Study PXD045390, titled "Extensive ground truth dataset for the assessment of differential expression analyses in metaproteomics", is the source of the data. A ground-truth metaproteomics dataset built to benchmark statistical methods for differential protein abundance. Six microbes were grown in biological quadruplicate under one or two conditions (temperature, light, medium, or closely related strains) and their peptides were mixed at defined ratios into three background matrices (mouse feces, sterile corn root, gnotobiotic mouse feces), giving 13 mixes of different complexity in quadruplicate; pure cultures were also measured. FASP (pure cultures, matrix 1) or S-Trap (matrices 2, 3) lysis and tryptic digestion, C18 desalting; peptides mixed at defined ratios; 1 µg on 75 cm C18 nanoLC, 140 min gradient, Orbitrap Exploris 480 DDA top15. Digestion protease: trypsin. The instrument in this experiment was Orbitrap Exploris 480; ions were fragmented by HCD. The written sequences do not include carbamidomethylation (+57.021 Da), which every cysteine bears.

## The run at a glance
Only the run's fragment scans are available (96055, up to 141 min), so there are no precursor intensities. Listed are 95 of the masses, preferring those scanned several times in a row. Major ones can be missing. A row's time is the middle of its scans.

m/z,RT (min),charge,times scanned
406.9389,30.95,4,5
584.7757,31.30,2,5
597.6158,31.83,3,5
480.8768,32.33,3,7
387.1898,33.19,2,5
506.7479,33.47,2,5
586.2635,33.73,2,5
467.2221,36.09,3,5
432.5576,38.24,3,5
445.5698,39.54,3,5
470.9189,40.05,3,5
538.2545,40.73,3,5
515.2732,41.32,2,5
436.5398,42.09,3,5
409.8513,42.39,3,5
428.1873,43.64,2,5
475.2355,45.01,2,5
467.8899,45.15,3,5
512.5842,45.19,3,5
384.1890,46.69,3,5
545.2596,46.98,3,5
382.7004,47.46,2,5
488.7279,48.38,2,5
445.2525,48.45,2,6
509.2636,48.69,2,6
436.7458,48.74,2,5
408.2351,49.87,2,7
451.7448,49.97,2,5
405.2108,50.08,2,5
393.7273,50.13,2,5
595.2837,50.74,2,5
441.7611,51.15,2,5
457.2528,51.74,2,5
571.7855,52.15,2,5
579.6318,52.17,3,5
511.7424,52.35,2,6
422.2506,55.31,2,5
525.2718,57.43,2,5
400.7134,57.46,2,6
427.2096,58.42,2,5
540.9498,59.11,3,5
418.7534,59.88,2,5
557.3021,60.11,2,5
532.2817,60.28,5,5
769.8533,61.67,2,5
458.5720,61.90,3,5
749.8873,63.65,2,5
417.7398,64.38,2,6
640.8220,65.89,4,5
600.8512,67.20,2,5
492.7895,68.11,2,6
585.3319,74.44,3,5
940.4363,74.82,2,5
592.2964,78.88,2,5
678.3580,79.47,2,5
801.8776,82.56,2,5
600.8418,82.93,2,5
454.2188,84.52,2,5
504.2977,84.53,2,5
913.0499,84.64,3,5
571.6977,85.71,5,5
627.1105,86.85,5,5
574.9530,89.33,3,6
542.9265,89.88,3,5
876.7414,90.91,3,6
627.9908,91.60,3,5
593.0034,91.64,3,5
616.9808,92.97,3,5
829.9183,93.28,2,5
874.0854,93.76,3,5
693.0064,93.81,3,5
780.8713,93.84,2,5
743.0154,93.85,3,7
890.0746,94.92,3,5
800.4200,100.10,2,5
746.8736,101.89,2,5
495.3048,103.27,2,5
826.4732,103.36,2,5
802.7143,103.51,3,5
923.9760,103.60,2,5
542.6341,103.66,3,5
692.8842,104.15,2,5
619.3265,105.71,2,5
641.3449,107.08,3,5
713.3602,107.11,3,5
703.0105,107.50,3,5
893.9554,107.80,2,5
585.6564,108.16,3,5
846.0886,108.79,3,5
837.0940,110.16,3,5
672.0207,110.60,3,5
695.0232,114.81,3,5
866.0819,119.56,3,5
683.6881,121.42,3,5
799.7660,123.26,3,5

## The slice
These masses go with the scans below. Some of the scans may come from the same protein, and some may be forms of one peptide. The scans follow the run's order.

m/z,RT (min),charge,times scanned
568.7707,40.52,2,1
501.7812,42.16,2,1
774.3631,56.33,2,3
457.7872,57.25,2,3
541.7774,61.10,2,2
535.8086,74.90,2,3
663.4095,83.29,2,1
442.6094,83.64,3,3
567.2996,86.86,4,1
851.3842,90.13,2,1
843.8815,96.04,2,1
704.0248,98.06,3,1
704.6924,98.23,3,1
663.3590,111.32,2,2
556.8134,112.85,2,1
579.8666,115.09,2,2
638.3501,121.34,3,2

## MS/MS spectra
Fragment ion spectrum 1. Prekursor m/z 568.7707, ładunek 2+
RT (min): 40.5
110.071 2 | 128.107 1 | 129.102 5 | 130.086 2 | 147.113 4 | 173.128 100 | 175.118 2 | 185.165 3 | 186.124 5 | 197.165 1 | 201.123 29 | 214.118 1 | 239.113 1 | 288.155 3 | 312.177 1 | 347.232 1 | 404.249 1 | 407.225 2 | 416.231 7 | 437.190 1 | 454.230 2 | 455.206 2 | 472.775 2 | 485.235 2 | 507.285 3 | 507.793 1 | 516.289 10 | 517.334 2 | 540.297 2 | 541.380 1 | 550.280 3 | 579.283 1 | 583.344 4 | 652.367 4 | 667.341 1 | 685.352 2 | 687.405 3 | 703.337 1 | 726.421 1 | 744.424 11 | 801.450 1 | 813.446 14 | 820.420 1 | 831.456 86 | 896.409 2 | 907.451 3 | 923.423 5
Rank 1: no confident match

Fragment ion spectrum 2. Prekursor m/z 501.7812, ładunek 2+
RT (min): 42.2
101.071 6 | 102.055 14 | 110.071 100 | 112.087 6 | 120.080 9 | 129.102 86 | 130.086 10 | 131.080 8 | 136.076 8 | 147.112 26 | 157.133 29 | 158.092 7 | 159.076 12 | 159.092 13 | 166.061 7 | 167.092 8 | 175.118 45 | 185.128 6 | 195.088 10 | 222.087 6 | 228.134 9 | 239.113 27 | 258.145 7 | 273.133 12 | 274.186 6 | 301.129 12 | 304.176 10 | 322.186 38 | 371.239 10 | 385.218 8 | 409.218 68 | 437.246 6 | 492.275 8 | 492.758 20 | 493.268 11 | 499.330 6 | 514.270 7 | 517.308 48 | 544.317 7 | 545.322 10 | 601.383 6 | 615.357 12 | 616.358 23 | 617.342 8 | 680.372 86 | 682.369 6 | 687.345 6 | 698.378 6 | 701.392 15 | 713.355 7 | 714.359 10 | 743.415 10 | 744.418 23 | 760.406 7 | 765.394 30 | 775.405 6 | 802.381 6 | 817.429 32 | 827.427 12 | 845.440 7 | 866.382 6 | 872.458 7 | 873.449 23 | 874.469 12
Rank 1: AIHYGTIAR selected as M+1 0.95
Source protein: Octaprenyl diphosphate synthase (ispB, Q1MKS0, Rhizobium johnstonii)
Marked peaks: imm(H) = 110.07, imm(R-NH3) = 112.09, GT-CO internal = 131.08, imm(Y) = 136.08, a2 = 157.13, y1-NH3 = 158.09, GT internal = 159.08, y1 = 175.12, b2 = 185.13, HY-CO internal = 273.13, HY internal = 301.13, b3-H2O = 304.18, b3 = 322.19, y7++ = 409.22, p-H2O++ = 492.28, y5 = 517.31, y6 = 680.37, y7 = 817.43

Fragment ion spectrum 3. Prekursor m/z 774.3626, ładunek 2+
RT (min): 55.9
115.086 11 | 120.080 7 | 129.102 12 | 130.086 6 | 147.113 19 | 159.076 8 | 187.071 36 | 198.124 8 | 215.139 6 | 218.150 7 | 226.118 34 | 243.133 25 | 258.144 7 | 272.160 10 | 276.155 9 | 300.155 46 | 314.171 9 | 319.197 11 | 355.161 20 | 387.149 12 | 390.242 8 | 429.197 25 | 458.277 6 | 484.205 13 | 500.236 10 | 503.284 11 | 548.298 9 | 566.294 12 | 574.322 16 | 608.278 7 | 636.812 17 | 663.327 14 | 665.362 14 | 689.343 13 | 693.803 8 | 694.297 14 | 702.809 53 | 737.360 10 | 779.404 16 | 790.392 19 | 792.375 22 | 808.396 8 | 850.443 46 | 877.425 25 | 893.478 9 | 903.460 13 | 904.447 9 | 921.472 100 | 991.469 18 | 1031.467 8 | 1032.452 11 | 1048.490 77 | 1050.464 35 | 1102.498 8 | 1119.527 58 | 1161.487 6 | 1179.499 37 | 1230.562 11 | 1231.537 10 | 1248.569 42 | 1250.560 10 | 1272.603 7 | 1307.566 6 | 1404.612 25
Rank 1: DAIEAGNSTDANLEK 0.99
Source protein: Octaprenyl diphosphate synthase (ispB, Q1MKS0, Rhizobium johnstonii)
Marked peaks: y1-H2O = 129.10, y1-NH3 = 130.09, y1 = 147.11, a2 = 159.08, b2 = 187.07, IE-CO internal = 215.14, IE internal = 243.13, y2-H2O = 258.14, a3 = 272.16, y2 = 276.16, b3 = 300.16, AIE internal = 314.17, b4 = 429.20, b5 = 500.24, y4 = 503.28, y5 = 574.32, y6 = 689.34, y7 = 790.39, y8 = 877.43, y9 = 991.47, y10-NH3 = 1031.47, y10 = 1048.49, y11-NH3 = 1102.50, y11 = 1119.53, y12-H2O = 1230.56, y12-NH3 = 1231.54, y12 = 1248.57

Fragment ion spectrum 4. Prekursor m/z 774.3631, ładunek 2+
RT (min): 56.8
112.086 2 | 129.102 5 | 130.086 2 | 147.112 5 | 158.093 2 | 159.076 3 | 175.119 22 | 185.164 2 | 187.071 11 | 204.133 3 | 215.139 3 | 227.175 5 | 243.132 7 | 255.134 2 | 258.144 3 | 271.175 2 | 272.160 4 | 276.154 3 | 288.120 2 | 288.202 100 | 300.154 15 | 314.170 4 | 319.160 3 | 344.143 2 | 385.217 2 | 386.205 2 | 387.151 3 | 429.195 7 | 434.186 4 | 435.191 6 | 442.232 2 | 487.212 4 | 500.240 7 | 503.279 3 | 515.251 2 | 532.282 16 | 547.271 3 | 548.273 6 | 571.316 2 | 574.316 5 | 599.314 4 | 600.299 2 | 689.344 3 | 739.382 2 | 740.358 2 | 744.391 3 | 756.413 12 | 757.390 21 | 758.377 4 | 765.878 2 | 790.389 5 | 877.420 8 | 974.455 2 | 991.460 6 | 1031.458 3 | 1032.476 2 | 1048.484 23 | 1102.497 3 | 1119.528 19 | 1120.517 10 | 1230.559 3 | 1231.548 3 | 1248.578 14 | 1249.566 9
The same precursor as scan 3. Shared peaks include scan 3's y5, y6, y7, y8, y9, y10, y11 and y12.
Rank 1: DAIEAGNSTDANLEK 0.99
Source protein: Octaprenyl diphosphate synthase (ispB, Q1MKS0, Rhizobium johnstonii)
Marked peaks: y1-H2O = 129.10, y1-NH3 = 130.09, y1 = 147.11, a2 = 159.08, b2 = 187.07, y2-H2O = 258.14, a3 = 272.16, y2 = 276.15, TDA internal = 288.12, b3 = 300.15, AIE internal = 314.17, b4 = 429.20, y4 = 503.28, y5 = 574.32, y6 = 689.34, y7 = 790.39, y8 = 877.42, y9 = 991.46, y10-NH3 = 1031.46, y10 = 1048.48, y11-NH3 = 1102.50, y11 = 1119.53, y12-H2O = 1230.56, y12-NH3 = 1231.55, y12 = 1248.58

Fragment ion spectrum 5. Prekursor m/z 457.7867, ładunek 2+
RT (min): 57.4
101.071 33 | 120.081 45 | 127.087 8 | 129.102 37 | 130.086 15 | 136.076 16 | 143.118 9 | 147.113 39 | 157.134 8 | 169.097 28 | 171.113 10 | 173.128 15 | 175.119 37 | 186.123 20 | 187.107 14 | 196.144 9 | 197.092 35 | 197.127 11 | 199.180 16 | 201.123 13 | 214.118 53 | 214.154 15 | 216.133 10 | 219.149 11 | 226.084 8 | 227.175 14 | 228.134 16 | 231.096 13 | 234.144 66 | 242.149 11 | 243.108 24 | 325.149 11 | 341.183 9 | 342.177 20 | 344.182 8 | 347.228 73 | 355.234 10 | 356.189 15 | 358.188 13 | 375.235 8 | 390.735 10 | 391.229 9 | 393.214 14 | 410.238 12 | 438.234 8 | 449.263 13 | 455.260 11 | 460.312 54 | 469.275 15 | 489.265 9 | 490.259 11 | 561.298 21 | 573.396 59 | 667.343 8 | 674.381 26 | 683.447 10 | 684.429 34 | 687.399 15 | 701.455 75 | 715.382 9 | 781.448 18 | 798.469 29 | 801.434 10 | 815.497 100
Rank 1: VNQLILSK 0.99
Source protein: Octaprenyl diphosphate synthase (ispB, Q1MKS0, Rhizobium johnstonii)
Marked peaks: imm(Q) = 101.07, y1-H2O = 129.10, y1-NH3 = 130.09, y1 = 147.11, LS-CO internal = 173.13, a2 = 186.12, b2-NH3 = 197.09, LI-CO internal = 199.18, LS internal = 201.12, b2 = 214.12, y2-H2O = 216.13, LI internal = 227.18, y2 = 234.14, NQ internal = 243.11, b3-NH3 = 325.15, b3 = 342.18, y3 = 347.23, NQL internal = 356.19, b4-NH3 = 438.23, b4 = 455.26, y4 = 460.31, NQLI internal = 469.28, y5 = 573.40, y6-H2O = 683.45, y6-NH3 = 684.43, y6 = 701.46, y7-NH3 = 798.47, y7 = 815.50
Looks chimeric with: QIIADVTR [z=2] - y1 = 175.12, b2 = 242.15, b3 = 355.23, y3 = 375.24, y4 = 490.26, y5 = 561.30, y6 = 674.38

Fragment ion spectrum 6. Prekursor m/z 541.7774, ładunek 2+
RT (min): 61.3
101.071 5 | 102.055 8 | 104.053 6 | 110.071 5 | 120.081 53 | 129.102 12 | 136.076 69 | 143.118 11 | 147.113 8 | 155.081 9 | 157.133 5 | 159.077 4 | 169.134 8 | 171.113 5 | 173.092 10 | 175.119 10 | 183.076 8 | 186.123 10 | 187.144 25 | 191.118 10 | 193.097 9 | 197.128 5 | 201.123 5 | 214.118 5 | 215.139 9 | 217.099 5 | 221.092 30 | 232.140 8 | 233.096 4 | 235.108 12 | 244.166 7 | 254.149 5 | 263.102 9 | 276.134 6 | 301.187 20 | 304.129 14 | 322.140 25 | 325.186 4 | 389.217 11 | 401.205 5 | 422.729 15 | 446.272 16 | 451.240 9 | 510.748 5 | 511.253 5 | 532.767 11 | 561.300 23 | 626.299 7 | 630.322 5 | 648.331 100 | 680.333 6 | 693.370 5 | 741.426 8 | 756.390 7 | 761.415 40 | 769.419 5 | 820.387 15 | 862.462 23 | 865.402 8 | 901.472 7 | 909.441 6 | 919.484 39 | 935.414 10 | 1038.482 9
Rank 1: YGTLSDTIGR 0.99
Source protein: Octaprenyl diphosphate synthase (ispB, Q1MKS0, Rhizobium johnstonii)
Marked peaks: imm(Y) = 136.08, IG-CO internal = 143.12, GT internal = 159.08, IG internal = 171.11, y1 = 175.12, TL-CO internal = 187.14, a2 = 193.10, TL-H2O internal = 197.13, LS internal = 201.12, TL internal = 215.14, b2 = 221.09, y2 = 232.14, b3-H2O = 304.13, b3 = 322.14, y8-H2O++ = 422.73, y4 = 446.27, y9-H2O++ = 451.24, p-H2O++ = 532.77, y5 = 561.30, y6-H2O = 630.32, y6 = 648.33, y7 = 761.42, y8 = 862.46, y9-H2O = 901.47, y9 = 919.48

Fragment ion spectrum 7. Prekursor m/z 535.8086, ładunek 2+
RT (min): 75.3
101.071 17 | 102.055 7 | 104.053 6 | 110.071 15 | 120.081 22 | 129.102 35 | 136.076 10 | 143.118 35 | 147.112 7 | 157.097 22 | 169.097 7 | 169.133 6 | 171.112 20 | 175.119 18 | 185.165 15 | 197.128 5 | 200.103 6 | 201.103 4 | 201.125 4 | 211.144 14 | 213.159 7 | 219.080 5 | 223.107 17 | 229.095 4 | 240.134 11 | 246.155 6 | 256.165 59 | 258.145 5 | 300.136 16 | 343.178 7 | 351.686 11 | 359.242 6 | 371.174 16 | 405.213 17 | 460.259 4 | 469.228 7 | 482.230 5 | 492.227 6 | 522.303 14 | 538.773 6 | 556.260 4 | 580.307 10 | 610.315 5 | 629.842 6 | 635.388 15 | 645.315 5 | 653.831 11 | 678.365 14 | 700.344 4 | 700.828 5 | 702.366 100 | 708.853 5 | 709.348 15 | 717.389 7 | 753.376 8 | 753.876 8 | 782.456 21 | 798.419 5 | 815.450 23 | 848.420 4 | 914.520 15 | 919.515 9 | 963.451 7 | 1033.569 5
Rank 1: GVVIPLEESK 0.99
Source protein: Octaprenyl diphosphate synthase (ispB, Q1MKS0, Rhizobium johnstonii)
Marked peaks: imm(E) = 102.06, a2 = 129.10, y1 = 147.11, b2 = 157.10, b3 = 256.17, y6++ = 351.69, PLEE internal = 469.23, y4 = 492.23, PLEES internal = 556.26, y6 = 702.37, y7-NH3 = 798.42, y7 = 815.45, y8 = 914.52
Looks chimeric with: VAQSDANHFLYLAR [z=3] - b2 = 171.11, y1 = 175.12, y2 = 246.16, y3 = 359.24, y4 = 522.30, y5 = 635.39, y6 = 782.46, y7 = 919.52

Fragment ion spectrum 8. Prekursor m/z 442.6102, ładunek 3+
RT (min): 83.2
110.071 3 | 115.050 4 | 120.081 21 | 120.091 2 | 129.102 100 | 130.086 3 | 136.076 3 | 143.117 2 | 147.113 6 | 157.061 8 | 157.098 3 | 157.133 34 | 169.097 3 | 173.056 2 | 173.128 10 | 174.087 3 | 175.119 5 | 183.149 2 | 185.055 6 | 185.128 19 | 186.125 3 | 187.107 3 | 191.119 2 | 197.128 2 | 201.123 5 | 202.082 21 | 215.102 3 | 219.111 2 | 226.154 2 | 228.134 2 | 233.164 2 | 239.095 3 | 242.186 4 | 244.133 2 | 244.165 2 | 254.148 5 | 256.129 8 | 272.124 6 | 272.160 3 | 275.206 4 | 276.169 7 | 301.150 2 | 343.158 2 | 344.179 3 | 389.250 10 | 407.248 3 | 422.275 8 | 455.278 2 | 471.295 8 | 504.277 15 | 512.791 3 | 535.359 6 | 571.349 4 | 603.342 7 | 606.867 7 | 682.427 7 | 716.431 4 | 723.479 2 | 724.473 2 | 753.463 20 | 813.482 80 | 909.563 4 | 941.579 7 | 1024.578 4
Rank 1: LASIKPLVDLTR 0.99
Source protein: Octaprenyl diphosphate synthase (ispB, Q1MKS0, Rhizobium johnstonii)
Marked peaks: a2 = 157.13, SI-CO internal = 173.13, y1 = 175.12, b2 = 185.13, y3-H2O++ = 186.13, VD-CO internal = 187.11, SI internal = 201.12, VD internal = 215.10, KP internal = 226.15, IK internal = 242.19, y4-NH3++ = 244.13, a3 = 244.17, b3-H2O = 254.15, b3 = 272.16, y2 = 276.17, y3 = 389.25, y7++ = 407.25, y8++ = 471.30, y4 = 504.28, y10++ = 571.35, y5 = 603.34, y11++ = 606.87, y6 = 716.43, b7 = 723.48, y7 = 813.48, y8 = 941.58
Looks chimeric with: SNVDGVAFLFKK [z=3] - y1 = 147.11, b2 = 202.08, y2 = 275.21, b3 = 301.15, y3 = 422.28, y4 = 535.36, y5 = 682.43, y6 = 753.46, y9 = 1024.58

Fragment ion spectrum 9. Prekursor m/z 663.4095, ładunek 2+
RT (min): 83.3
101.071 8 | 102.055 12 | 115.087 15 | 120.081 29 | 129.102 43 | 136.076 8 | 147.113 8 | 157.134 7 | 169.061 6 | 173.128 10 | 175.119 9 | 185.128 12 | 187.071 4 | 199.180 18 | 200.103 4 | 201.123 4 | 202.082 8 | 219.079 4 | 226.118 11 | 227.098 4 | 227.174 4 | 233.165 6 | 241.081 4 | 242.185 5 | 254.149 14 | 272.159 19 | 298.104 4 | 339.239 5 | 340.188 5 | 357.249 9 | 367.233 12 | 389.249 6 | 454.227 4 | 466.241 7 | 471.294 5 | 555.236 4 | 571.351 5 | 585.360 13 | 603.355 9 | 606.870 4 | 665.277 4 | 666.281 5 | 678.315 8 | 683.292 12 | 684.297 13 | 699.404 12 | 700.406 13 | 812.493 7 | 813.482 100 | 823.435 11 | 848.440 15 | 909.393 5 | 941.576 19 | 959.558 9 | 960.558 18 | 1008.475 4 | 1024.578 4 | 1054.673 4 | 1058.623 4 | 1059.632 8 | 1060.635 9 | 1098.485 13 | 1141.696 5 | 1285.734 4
Same neutral mass as scan 8, in a different charge state and at about the same time. Recurring here: scan 8's y1, y3, y5, y7, y8, y8++, y10++ and y11++.
Rank 1: LASIKPLVDLTR 0.99
Source protein: Octaprenyl diphosphate synthase (ispB, Q1MKS0, Rhizobium johnstonii)
Marked peaks: a2 = 157.13, y1 = 175.12, b2 = 185.13, b3-H2O = 254.15, b3 = 272.16, IKP internal = 339.24, b4-H2O = 367.23, y3 = 389.25, y8++ = 471.29, y10++ = 571.35, y5 = 603.36, y11++ = 606.87, y6-NH3 = 699.40, y7 = 813.48, y8 = 941.58, y9 = 1054.67, y10 = 1141.70
Looks chimeric with: EGEEKQPQVFINPEIVK [z=3] - y1 = 147.11, b2 = 187.07, y5 = 585.36, y7 = 812.49, y8 = 959.56, y9 = 1058.62

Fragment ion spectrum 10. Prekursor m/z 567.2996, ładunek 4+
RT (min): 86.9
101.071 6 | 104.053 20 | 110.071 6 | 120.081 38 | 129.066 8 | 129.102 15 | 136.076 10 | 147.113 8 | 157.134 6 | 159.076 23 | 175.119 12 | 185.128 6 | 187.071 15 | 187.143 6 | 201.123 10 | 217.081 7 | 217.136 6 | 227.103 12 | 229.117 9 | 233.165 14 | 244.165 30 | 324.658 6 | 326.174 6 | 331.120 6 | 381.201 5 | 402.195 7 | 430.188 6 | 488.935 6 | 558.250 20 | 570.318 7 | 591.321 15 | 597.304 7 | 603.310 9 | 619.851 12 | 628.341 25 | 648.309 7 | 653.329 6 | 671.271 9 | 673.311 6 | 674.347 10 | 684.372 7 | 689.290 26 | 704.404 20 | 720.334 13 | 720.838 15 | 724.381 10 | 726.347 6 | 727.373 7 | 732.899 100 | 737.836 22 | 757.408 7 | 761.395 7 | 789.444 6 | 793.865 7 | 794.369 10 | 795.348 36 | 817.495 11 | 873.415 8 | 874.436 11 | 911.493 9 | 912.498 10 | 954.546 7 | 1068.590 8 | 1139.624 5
Rank 1: AGSDVQMIPEVANHLISSGGKR 0.90
Source protein: Octaprenyl diphosphate synthase (ispB, Q1MKS0, Rhizobium johnstonii)
Marked peaks: a2 = 101.07, imm(M) = 104.05, imm(H) = 110.07, b2 = 129.07, y1 = 175.12, IS internal = 201.12, PE internal = 227.10, EV internal = 229.12, b4 = 331.12, a5 = 402.20, b5 = 430.19, y14+++ = 488.94, b6 = 558.25, y11++ = 570.32, y6 = 591.32, y12++ = 619.85, PEVANH internal = 648.31, y13++ = 684.37, b7 = 689.29, y7 = 704.40, y14-NH3++ = 724.38, y14++ = 732.90, y15++ = 789.44, y8 = 817.50, y9 = 954.55, y10 = 1068.59, y11 = 1139.62

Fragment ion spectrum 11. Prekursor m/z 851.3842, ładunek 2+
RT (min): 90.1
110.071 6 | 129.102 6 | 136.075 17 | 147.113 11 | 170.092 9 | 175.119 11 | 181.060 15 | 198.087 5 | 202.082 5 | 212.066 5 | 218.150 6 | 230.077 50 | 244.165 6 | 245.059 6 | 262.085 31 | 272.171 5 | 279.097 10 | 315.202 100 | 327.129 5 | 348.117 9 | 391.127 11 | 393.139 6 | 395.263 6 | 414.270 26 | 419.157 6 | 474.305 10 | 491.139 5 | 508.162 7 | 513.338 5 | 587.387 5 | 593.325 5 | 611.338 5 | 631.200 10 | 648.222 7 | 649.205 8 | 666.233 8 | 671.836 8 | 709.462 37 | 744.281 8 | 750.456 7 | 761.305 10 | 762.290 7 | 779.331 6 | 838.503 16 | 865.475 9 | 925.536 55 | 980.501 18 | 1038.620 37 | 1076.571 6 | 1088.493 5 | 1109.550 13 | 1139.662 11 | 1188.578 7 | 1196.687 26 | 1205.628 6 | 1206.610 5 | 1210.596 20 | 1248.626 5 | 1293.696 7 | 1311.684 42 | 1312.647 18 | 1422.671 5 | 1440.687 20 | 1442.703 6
Rank 1: NM[+15.9949]ETTEDDYLSVIR 0.99
Source protein: Octaprenyl diphosphate synthase (ispB, Q1MKS0, Rhizobium johnstonii)
Marked peaks: imm(Y) = 136.08, y1 = 175.12, b2-CH4SO = 198.09, b2-NH3 = 245.06, b2 = 262.09, b3-CH4SO = 327.13, b3 = 391.13, y4 = 474.31, y5 = 587.39, y6 = 750.46, y7 = 865.48, y8 = 980.50, y9 = 1109.55, y10 = 1210.60, y12-H2O = 1422.67, y12 = 1440.69

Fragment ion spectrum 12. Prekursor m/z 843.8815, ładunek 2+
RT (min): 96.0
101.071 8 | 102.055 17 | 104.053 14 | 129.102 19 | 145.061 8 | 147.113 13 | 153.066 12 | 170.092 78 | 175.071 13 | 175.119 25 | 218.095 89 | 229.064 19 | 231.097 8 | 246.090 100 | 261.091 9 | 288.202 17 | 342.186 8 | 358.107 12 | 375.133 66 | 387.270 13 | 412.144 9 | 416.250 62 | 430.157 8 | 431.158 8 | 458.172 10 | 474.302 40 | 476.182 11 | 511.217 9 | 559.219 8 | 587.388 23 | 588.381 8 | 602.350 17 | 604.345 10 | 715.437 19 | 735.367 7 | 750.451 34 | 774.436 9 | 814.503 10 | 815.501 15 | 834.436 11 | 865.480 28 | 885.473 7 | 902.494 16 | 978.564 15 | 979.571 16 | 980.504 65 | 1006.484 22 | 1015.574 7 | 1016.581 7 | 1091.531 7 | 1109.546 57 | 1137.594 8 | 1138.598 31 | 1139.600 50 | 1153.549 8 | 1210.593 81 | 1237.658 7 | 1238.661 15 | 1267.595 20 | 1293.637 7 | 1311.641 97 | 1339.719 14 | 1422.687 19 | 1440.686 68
Rank 1: NMETTEDDYLSVIR selected as M+1 0.90
Source protein: Octaprenyl diphosphate synthase (ispB, Q1MKS0, Rhizobium johnstonii)
Marked peaks: imm(E) = 102.06, imm(M) = 104.05, y1 = 175.12, a2 = 218.10, b2-NH3 = 229.06, ET internal = 231.10, b2 = 246.09, ME internal = 261.09, y2 = 288.20, b3-NH3 = 358.11, b3 = 375.13, y3 = 387.27, b4-H2O = 458.17, y4 = 474.30, b4 = 476.18, b5-H2O = 559.22, y5 = 587.39, y6 = 750.45, y7 = 865.48, y8 = 980.50, y9-H2O = 1091.53, y9 = 1109.55, y10 = 1210.59, y11-H2O = 1293.64, y11 = 1311.64, y12 = 1440.69

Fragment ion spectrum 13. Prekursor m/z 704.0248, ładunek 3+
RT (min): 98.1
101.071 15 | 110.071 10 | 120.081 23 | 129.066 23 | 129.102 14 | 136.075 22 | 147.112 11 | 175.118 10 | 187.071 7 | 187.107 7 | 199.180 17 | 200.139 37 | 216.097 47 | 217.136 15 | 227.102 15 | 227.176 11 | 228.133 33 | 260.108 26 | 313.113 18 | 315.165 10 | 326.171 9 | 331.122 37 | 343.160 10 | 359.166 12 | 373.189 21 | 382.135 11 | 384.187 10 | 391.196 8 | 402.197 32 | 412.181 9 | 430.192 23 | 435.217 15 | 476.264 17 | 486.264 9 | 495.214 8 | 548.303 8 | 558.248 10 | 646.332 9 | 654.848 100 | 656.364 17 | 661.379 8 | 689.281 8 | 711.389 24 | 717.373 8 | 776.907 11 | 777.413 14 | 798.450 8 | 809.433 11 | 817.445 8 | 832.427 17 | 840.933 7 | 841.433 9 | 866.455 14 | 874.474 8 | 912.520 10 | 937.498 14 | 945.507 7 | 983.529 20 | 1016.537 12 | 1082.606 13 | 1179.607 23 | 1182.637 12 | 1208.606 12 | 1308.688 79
Relative to scan 10, this peptide measures about 156.12 Da lighter. Recurring here: that scan's b2, b4, b5, b6 and b7. Shifted by that mass, divided by the ion's charge: that scan's y8 to 661.38 (y7 here), y11 to 983.53 (y10 here), y14++ to 654.85 (y13++ here), y15++ to 711.39 (y14++ here).
Rank 1: AGSDVQMIPEVANHLISSGGK 0.99
Source protein: Octaprenyl diphosphate synthase (ispB, Q1MKS0, Rhizobium johnstonii)
Marked peaks: a2 = 101.07, imm(H) = 110.07, b2 = 129.07, y1-H2O = 129.10, y1 = 147.11, y2-NH3 = 187.11, LI-CO internal = 199.18, VQ-CO internal = 200.14, b3 = 216.10, PE internal = 227.10, LI internal = 227.18, VQ internal = 228.13, QM internal = 260.11, b4-H2O = 313.11, PEV internal = 326.17, b4 = 331.12, DVQ internal = 343.16, QMI internal = 373.19, a5 = 402.20, b5-H2O = 412.18, b5 = 430.19, y5 = 435.22, y6 = 548.30, b6 = 558.25, y13-NH3++ = 646.33, y13++ = 654.85, y7 = 661.38, b7 = 689.28, y14++ = 711.39, y15++ = 776.91, y15++ isotope = 777.41, y8 = 798.45, y16-NH3++ = 832.43, y16++ = 840.93, y16++ isotope = 841.43, y10 = 983.53, y11 = 1082.61, y13 = 1308.69
Looks chimeric with: TNVAGIYAIGDVAGPPM[+15.9949]LAHK [z=3] - b3 = 315.17, y7 = 809.43, y8 = 866.46, y12 = 1208.61

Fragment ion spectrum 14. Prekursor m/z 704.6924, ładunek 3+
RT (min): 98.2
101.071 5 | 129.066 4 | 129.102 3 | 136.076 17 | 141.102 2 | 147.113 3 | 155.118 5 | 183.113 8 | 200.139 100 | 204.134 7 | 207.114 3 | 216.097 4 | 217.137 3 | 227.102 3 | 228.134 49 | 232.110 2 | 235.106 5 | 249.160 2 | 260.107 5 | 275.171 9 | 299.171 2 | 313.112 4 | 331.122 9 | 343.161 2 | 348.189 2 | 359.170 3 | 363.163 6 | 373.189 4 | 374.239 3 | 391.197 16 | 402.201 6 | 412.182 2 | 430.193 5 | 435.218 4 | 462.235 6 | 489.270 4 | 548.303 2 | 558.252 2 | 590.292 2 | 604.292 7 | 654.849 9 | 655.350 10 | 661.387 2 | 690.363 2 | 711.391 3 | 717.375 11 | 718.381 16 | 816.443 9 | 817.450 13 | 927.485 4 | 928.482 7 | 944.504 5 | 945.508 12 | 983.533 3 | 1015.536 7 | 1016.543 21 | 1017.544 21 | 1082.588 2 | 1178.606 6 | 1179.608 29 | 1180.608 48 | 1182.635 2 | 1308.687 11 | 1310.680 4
Rank 1: AGSDVQMIPEVANHLISSGGK selected as M+2 0.90
Source protein: Octaprenyl diphosphate synthase (ispB, Q1MKS0, Rhizobium johnstonii)
Marked peaks: a2 = 101.07, b2 = 129.07, y1-H2O = 129.10, y1 = 147.11, y2 = 204.13, b3 = 216.10, b4-H2O = 313.11, b4 = 331.12, y4 = 348.19, a5 = 402.20, b5-H2O = 412.18, b5 = 430.19, y5 = 435.22, y6 = 548.30, b6 = 558.25, y13++ = 654.85, y13++ isotope = 655.35, y7 = 661.39, y14++ = 711.39, y10 = 983.53, y11 = 1082.59, y13 = 1308.69

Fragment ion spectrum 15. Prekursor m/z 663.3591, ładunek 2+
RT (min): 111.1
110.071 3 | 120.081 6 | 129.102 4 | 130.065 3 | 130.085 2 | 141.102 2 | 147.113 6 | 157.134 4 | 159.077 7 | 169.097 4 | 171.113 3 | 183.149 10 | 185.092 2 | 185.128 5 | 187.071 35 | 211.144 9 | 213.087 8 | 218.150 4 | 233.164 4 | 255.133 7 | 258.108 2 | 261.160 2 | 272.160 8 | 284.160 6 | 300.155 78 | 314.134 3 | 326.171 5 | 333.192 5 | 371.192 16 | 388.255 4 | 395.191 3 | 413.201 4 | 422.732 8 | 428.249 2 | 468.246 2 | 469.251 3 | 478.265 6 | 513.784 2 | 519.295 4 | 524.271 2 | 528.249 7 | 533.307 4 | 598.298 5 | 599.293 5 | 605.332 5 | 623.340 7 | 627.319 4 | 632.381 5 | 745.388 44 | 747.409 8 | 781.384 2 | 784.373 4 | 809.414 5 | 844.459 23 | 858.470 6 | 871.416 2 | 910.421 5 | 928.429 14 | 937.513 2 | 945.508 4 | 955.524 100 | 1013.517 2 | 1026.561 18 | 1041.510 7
Rank 1: DALAPLPDTVWK 0.99
Source protein: Octaprenyl diphosphate synthase (ispB, Q1MKS0, Rhizobium johnstonii)
Marked peaks: y1-H2O = 129.10, y1-NH3 = 130.09, AP-CO internal = 141.10, y1 = 147.11, AL-CO internal = 157.13, a2 = 159.08, AP internal = 169.10, PL-CO internal = 183.15, PD-CO internal = 185.09, AL internal = 185.13, b2 = 187.07, PL internal = 211.14, PD internal = 213.09, a3 = 272.16, b3 = 300.16, PDT internal = 314.13, LPD internal = 326.17, y2 = 333.19, b4 = 371.19, PDTV internal = 413.20, b5 = 468.25, y8++ = 478.27, y9++ = 513.78, PLPDT internal = 524.27, y4 = 533.31, PLPDTV internal = 623.34, y6 = 745.39, y7 = 858.47, y8-H2O = 937.51, y8 = 955.52, y9 = 1026.56
Looks chimeric with: LFAHEWSGITPDIMAVAK [z=3] - y2 = 218.15, b2 = 261.16, y4 = 388.26, y5 = 519.30, b5 = 598.30, y6 = 632.38, y7 = 747.41, b6 = 784.37, y8 = 844.46, b8 = 928.43, y9 = 945.51, b9 = 1041.51

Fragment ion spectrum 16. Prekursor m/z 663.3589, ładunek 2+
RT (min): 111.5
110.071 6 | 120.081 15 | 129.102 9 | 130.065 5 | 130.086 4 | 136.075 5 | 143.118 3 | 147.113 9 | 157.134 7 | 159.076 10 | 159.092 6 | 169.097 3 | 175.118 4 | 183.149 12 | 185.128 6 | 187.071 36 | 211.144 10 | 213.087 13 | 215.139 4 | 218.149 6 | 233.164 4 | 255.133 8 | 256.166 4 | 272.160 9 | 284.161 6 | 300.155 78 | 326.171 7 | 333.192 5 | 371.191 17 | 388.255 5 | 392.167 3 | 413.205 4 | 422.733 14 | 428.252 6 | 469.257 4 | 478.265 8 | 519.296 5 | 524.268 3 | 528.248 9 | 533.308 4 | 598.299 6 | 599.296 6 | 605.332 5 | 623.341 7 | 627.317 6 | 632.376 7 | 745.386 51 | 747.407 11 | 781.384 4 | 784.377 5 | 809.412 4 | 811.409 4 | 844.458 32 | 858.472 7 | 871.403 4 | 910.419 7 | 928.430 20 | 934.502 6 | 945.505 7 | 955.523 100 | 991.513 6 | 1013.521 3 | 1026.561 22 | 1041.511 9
Same precursor as scan 15 and at about the same time. The peaks in common include that scan's y1, y2, y4, y6, y7, y8, y8++ and y9.
Rank 1: DALAPLPDTVWK 0.99
Source protein: Octaprenyl diphosphate synthase (ispB, Q1MKS0, Rhizobium johnstonii)
Marked peaks: y1-H2O = 129.10, y1-NH3 = 130.09, y1 = 147.11, AL-CO internal = 157.13, a2 = 159.08, imm(W) = 159.09, AP internal = 169.10, PL-CO internal = 183.15, AL internal = 185.13, b2 = 187.07, PL internal = 211.14, PD internal = 213.09, ALA internal = 256.17, a3 = 272.16, b3 = 300.16, LPD internal = 326.17, y2 = 333.19, b4 = 371.19, PDTV internal = 413.21, y8-H2O++ = 469.26, y8++ = 478.27, PLPDT internal = 524.27, y4 = 533.31, PLPDTV internal = 623.34, y6 = 745.39, y7 = 858.47, y8 = 955.52, y9 = 1026.56
Looks chimeric with: LFAHEWSGITPDIMAVAK [z=3] - y2 = 218.15, y4 = 388.26, y5 = 519.30, b5 = 598.30, y6 = 632.38, y7 = 747.41, b6 = 784.38, y8 = 844.46, b7 = 871.40, b8 = 928.43, y9 = 945.51, b9 = 1041.51

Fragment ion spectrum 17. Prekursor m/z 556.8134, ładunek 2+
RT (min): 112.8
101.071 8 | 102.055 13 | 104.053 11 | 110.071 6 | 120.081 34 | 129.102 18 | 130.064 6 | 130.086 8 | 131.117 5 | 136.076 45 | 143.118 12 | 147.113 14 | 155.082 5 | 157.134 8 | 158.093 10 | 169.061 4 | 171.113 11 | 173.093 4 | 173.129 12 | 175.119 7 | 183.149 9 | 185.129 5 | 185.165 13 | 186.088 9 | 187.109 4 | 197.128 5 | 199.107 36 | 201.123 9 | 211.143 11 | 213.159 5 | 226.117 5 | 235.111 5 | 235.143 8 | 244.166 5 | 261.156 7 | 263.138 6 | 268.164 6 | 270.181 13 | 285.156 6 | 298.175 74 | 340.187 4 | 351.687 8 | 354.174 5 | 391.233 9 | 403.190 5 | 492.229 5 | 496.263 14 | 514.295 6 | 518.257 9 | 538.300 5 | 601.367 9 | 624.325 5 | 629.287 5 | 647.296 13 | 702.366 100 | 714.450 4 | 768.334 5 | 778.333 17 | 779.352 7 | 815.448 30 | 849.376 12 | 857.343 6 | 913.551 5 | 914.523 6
Relative to scan 7, this peptide measures about 42.01 Da heavier. The peaks in common include scan 7's y1, y4, y6, y6++, y7 and y8. Moved by the same mass: scan 7's b2 to 199.11, b3 to 298.18.
Rank 1: [+42.0106]-GVVIPLEESK 0.98
Source protein: Octaprenyl diphosphate synthase (ispB, Q1MKS0, Rhizobium johnstonii)
Marked peaks: imm(E) = 102.06, y1-H2O = 129.10, y1-NH3 = 130.09, y1 = 147.11, a2 = 171.11, b2 = 199.11, a3 = 270.18, b3 = 298.18, PLE internal = 340.19, y6++ = 351.69, y4 = 492.23, y6 = 702.37, y7 = 815.45, y8 = 914.52
Looks chimeric with: NAVSVYALAMEAADGGK [z=3] - b2 = 186.09, y3 = 261.16, b3 = 285.16, y6 = 518.26, y7 = 647.30, y8 = 778.33, y9 = 849.38

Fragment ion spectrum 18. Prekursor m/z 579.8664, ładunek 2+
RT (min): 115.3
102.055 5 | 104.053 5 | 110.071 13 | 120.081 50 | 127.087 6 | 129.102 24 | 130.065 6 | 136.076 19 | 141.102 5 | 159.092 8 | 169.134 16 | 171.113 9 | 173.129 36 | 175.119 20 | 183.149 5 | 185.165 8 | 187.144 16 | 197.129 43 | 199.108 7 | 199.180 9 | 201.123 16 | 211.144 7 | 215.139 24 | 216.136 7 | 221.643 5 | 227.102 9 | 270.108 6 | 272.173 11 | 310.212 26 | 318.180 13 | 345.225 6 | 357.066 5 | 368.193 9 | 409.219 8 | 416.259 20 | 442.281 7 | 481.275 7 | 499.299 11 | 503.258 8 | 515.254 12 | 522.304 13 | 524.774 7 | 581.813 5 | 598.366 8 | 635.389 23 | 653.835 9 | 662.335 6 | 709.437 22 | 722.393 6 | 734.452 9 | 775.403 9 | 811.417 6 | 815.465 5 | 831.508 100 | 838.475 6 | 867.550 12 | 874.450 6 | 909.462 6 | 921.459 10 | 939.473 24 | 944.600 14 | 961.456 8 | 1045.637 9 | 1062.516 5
Rank 1: ITLPVILAYR 0.99
Source protein: Octaprenyl diphosphate synthase (ispB, Q1MKS0, Rhizobium johnstonii)
Marked peaks: imm(Y) = 136.08, y1 = 175.12, LP-CO internal = 183.15, a2 = 187.14, b2-H2O = 197.13, LP internal = 211.14, b2 = 215.14, b3-H2O = 310.21, y3 = 409.22, y7++ = 416.26, y4 = 522.30, y5 = 635.39, y6 = 734.45, y7 = 831.51, y8 = 944.60, y9 = 1045.64

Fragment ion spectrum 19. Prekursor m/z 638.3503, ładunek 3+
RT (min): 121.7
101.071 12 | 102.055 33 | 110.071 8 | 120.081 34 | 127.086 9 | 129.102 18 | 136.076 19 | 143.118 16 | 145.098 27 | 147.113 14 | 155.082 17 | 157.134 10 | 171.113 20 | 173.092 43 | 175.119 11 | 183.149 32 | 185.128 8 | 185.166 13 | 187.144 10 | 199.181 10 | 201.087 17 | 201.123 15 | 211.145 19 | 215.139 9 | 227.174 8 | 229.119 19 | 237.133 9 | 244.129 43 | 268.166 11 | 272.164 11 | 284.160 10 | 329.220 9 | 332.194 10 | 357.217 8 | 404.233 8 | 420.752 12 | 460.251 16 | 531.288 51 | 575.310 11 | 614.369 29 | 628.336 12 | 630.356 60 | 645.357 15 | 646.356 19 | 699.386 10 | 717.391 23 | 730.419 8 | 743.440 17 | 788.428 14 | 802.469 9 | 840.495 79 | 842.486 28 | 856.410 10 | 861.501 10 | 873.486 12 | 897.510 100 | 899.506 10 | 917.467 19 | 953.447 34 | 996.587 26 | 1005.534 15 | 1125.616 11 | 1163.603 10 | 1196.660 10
Rank 1: TAALFAAAAEVGPIVAEVGR 0.90
Source protein: Octaprenyl diphosphate synthase (ispB, Q1MKS0, Rhizobium johnstonii)
Marked peaks: imm(E) = 102.06, imm(F) = 120.08, VA-CO internal = 143.12, a2 = 145.10, b2-H2O = 155.08, AL-CO internal = 157.13, VA internal = 171.11, b2 = 173.09, y1 = 175.12, PI-CO internal = 183.15, AL internal = 185.13, AE internal = 201.09, EV-CO internal = 201.12, PI internal = 211.15, EV internal = 229.12, b3 = 244.13, GPI internal = 268.17, a4 = 329.22, ALF internal = 332.19, b4 = 357.22, y8++ = 420.75, y4 = 460.25, y5 = 531.29, b6 = 575.31, b7-H2O = 628.34, y6 = 630.36, b7 = 646.36, b8-H2O = 699.39, b8 = 717.39, y7 = 743.44, b9 = 788.43, y8 = 840.50, y9 = 897.51, b10 = 917.47, y10 = 996.59, y11 = 1125.62, y12 = 1196.66

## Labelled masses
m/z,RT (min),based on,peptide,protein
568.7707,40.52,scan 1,unknown,-
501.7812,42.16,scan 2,AIHYGTIAR selected as M+1,ispB
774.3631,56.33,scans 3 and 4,DAIEAGNSTDANLEK,ispB
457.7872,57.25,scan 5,VNQLILSK,ispB
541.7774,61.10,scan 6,YGTLSDTIGR,ispB
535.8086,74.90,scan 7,GVVIPLEESK,ispB
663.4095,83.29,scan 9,LASIKPLVDLTR,ispB
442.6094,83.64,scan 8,LASIKPLVDLTR,ispB
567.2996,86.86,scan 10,AGSDVQMIPEVANHLISSGGKR,ispB
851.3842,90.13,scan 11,NM[+15.9949]ETTEDDYLSVIR,ispB
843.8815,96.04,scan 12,NMETTEDDYLSVIR selected as M+1,ispB
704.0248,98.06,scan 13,AGSDVQMIPEVANHLISSGGK,ispB
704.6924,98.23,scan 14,AGSDVQMIPEVANHLISSGGK selected as M+2,ispB
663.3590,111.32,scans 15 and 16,DALAPLPDTVWK,ispB
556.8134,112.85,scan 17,[+42.0106]-GVVIPLEESK,ispB
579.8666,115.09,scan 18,ITLPVILAYR,ispB
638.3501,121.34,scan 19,TAALFAAAAEVGPIVAEVGR,ispB

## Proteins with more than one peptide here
- Scans 2, 3, 4, 5, 6, 7, 8, 9, 10, 11, 12, 13, 14, 15, 16, 17, 18 and 19: 12 peptides of Octaprenyl diphosphate synthase (ispB, Q1MKS0, Rhizobium johnstonii). These scans cover residues 2-11, 14-25, 31-60, 169-182, 185-204, 250-259, 271-285 and 293-323 of its 338 residues.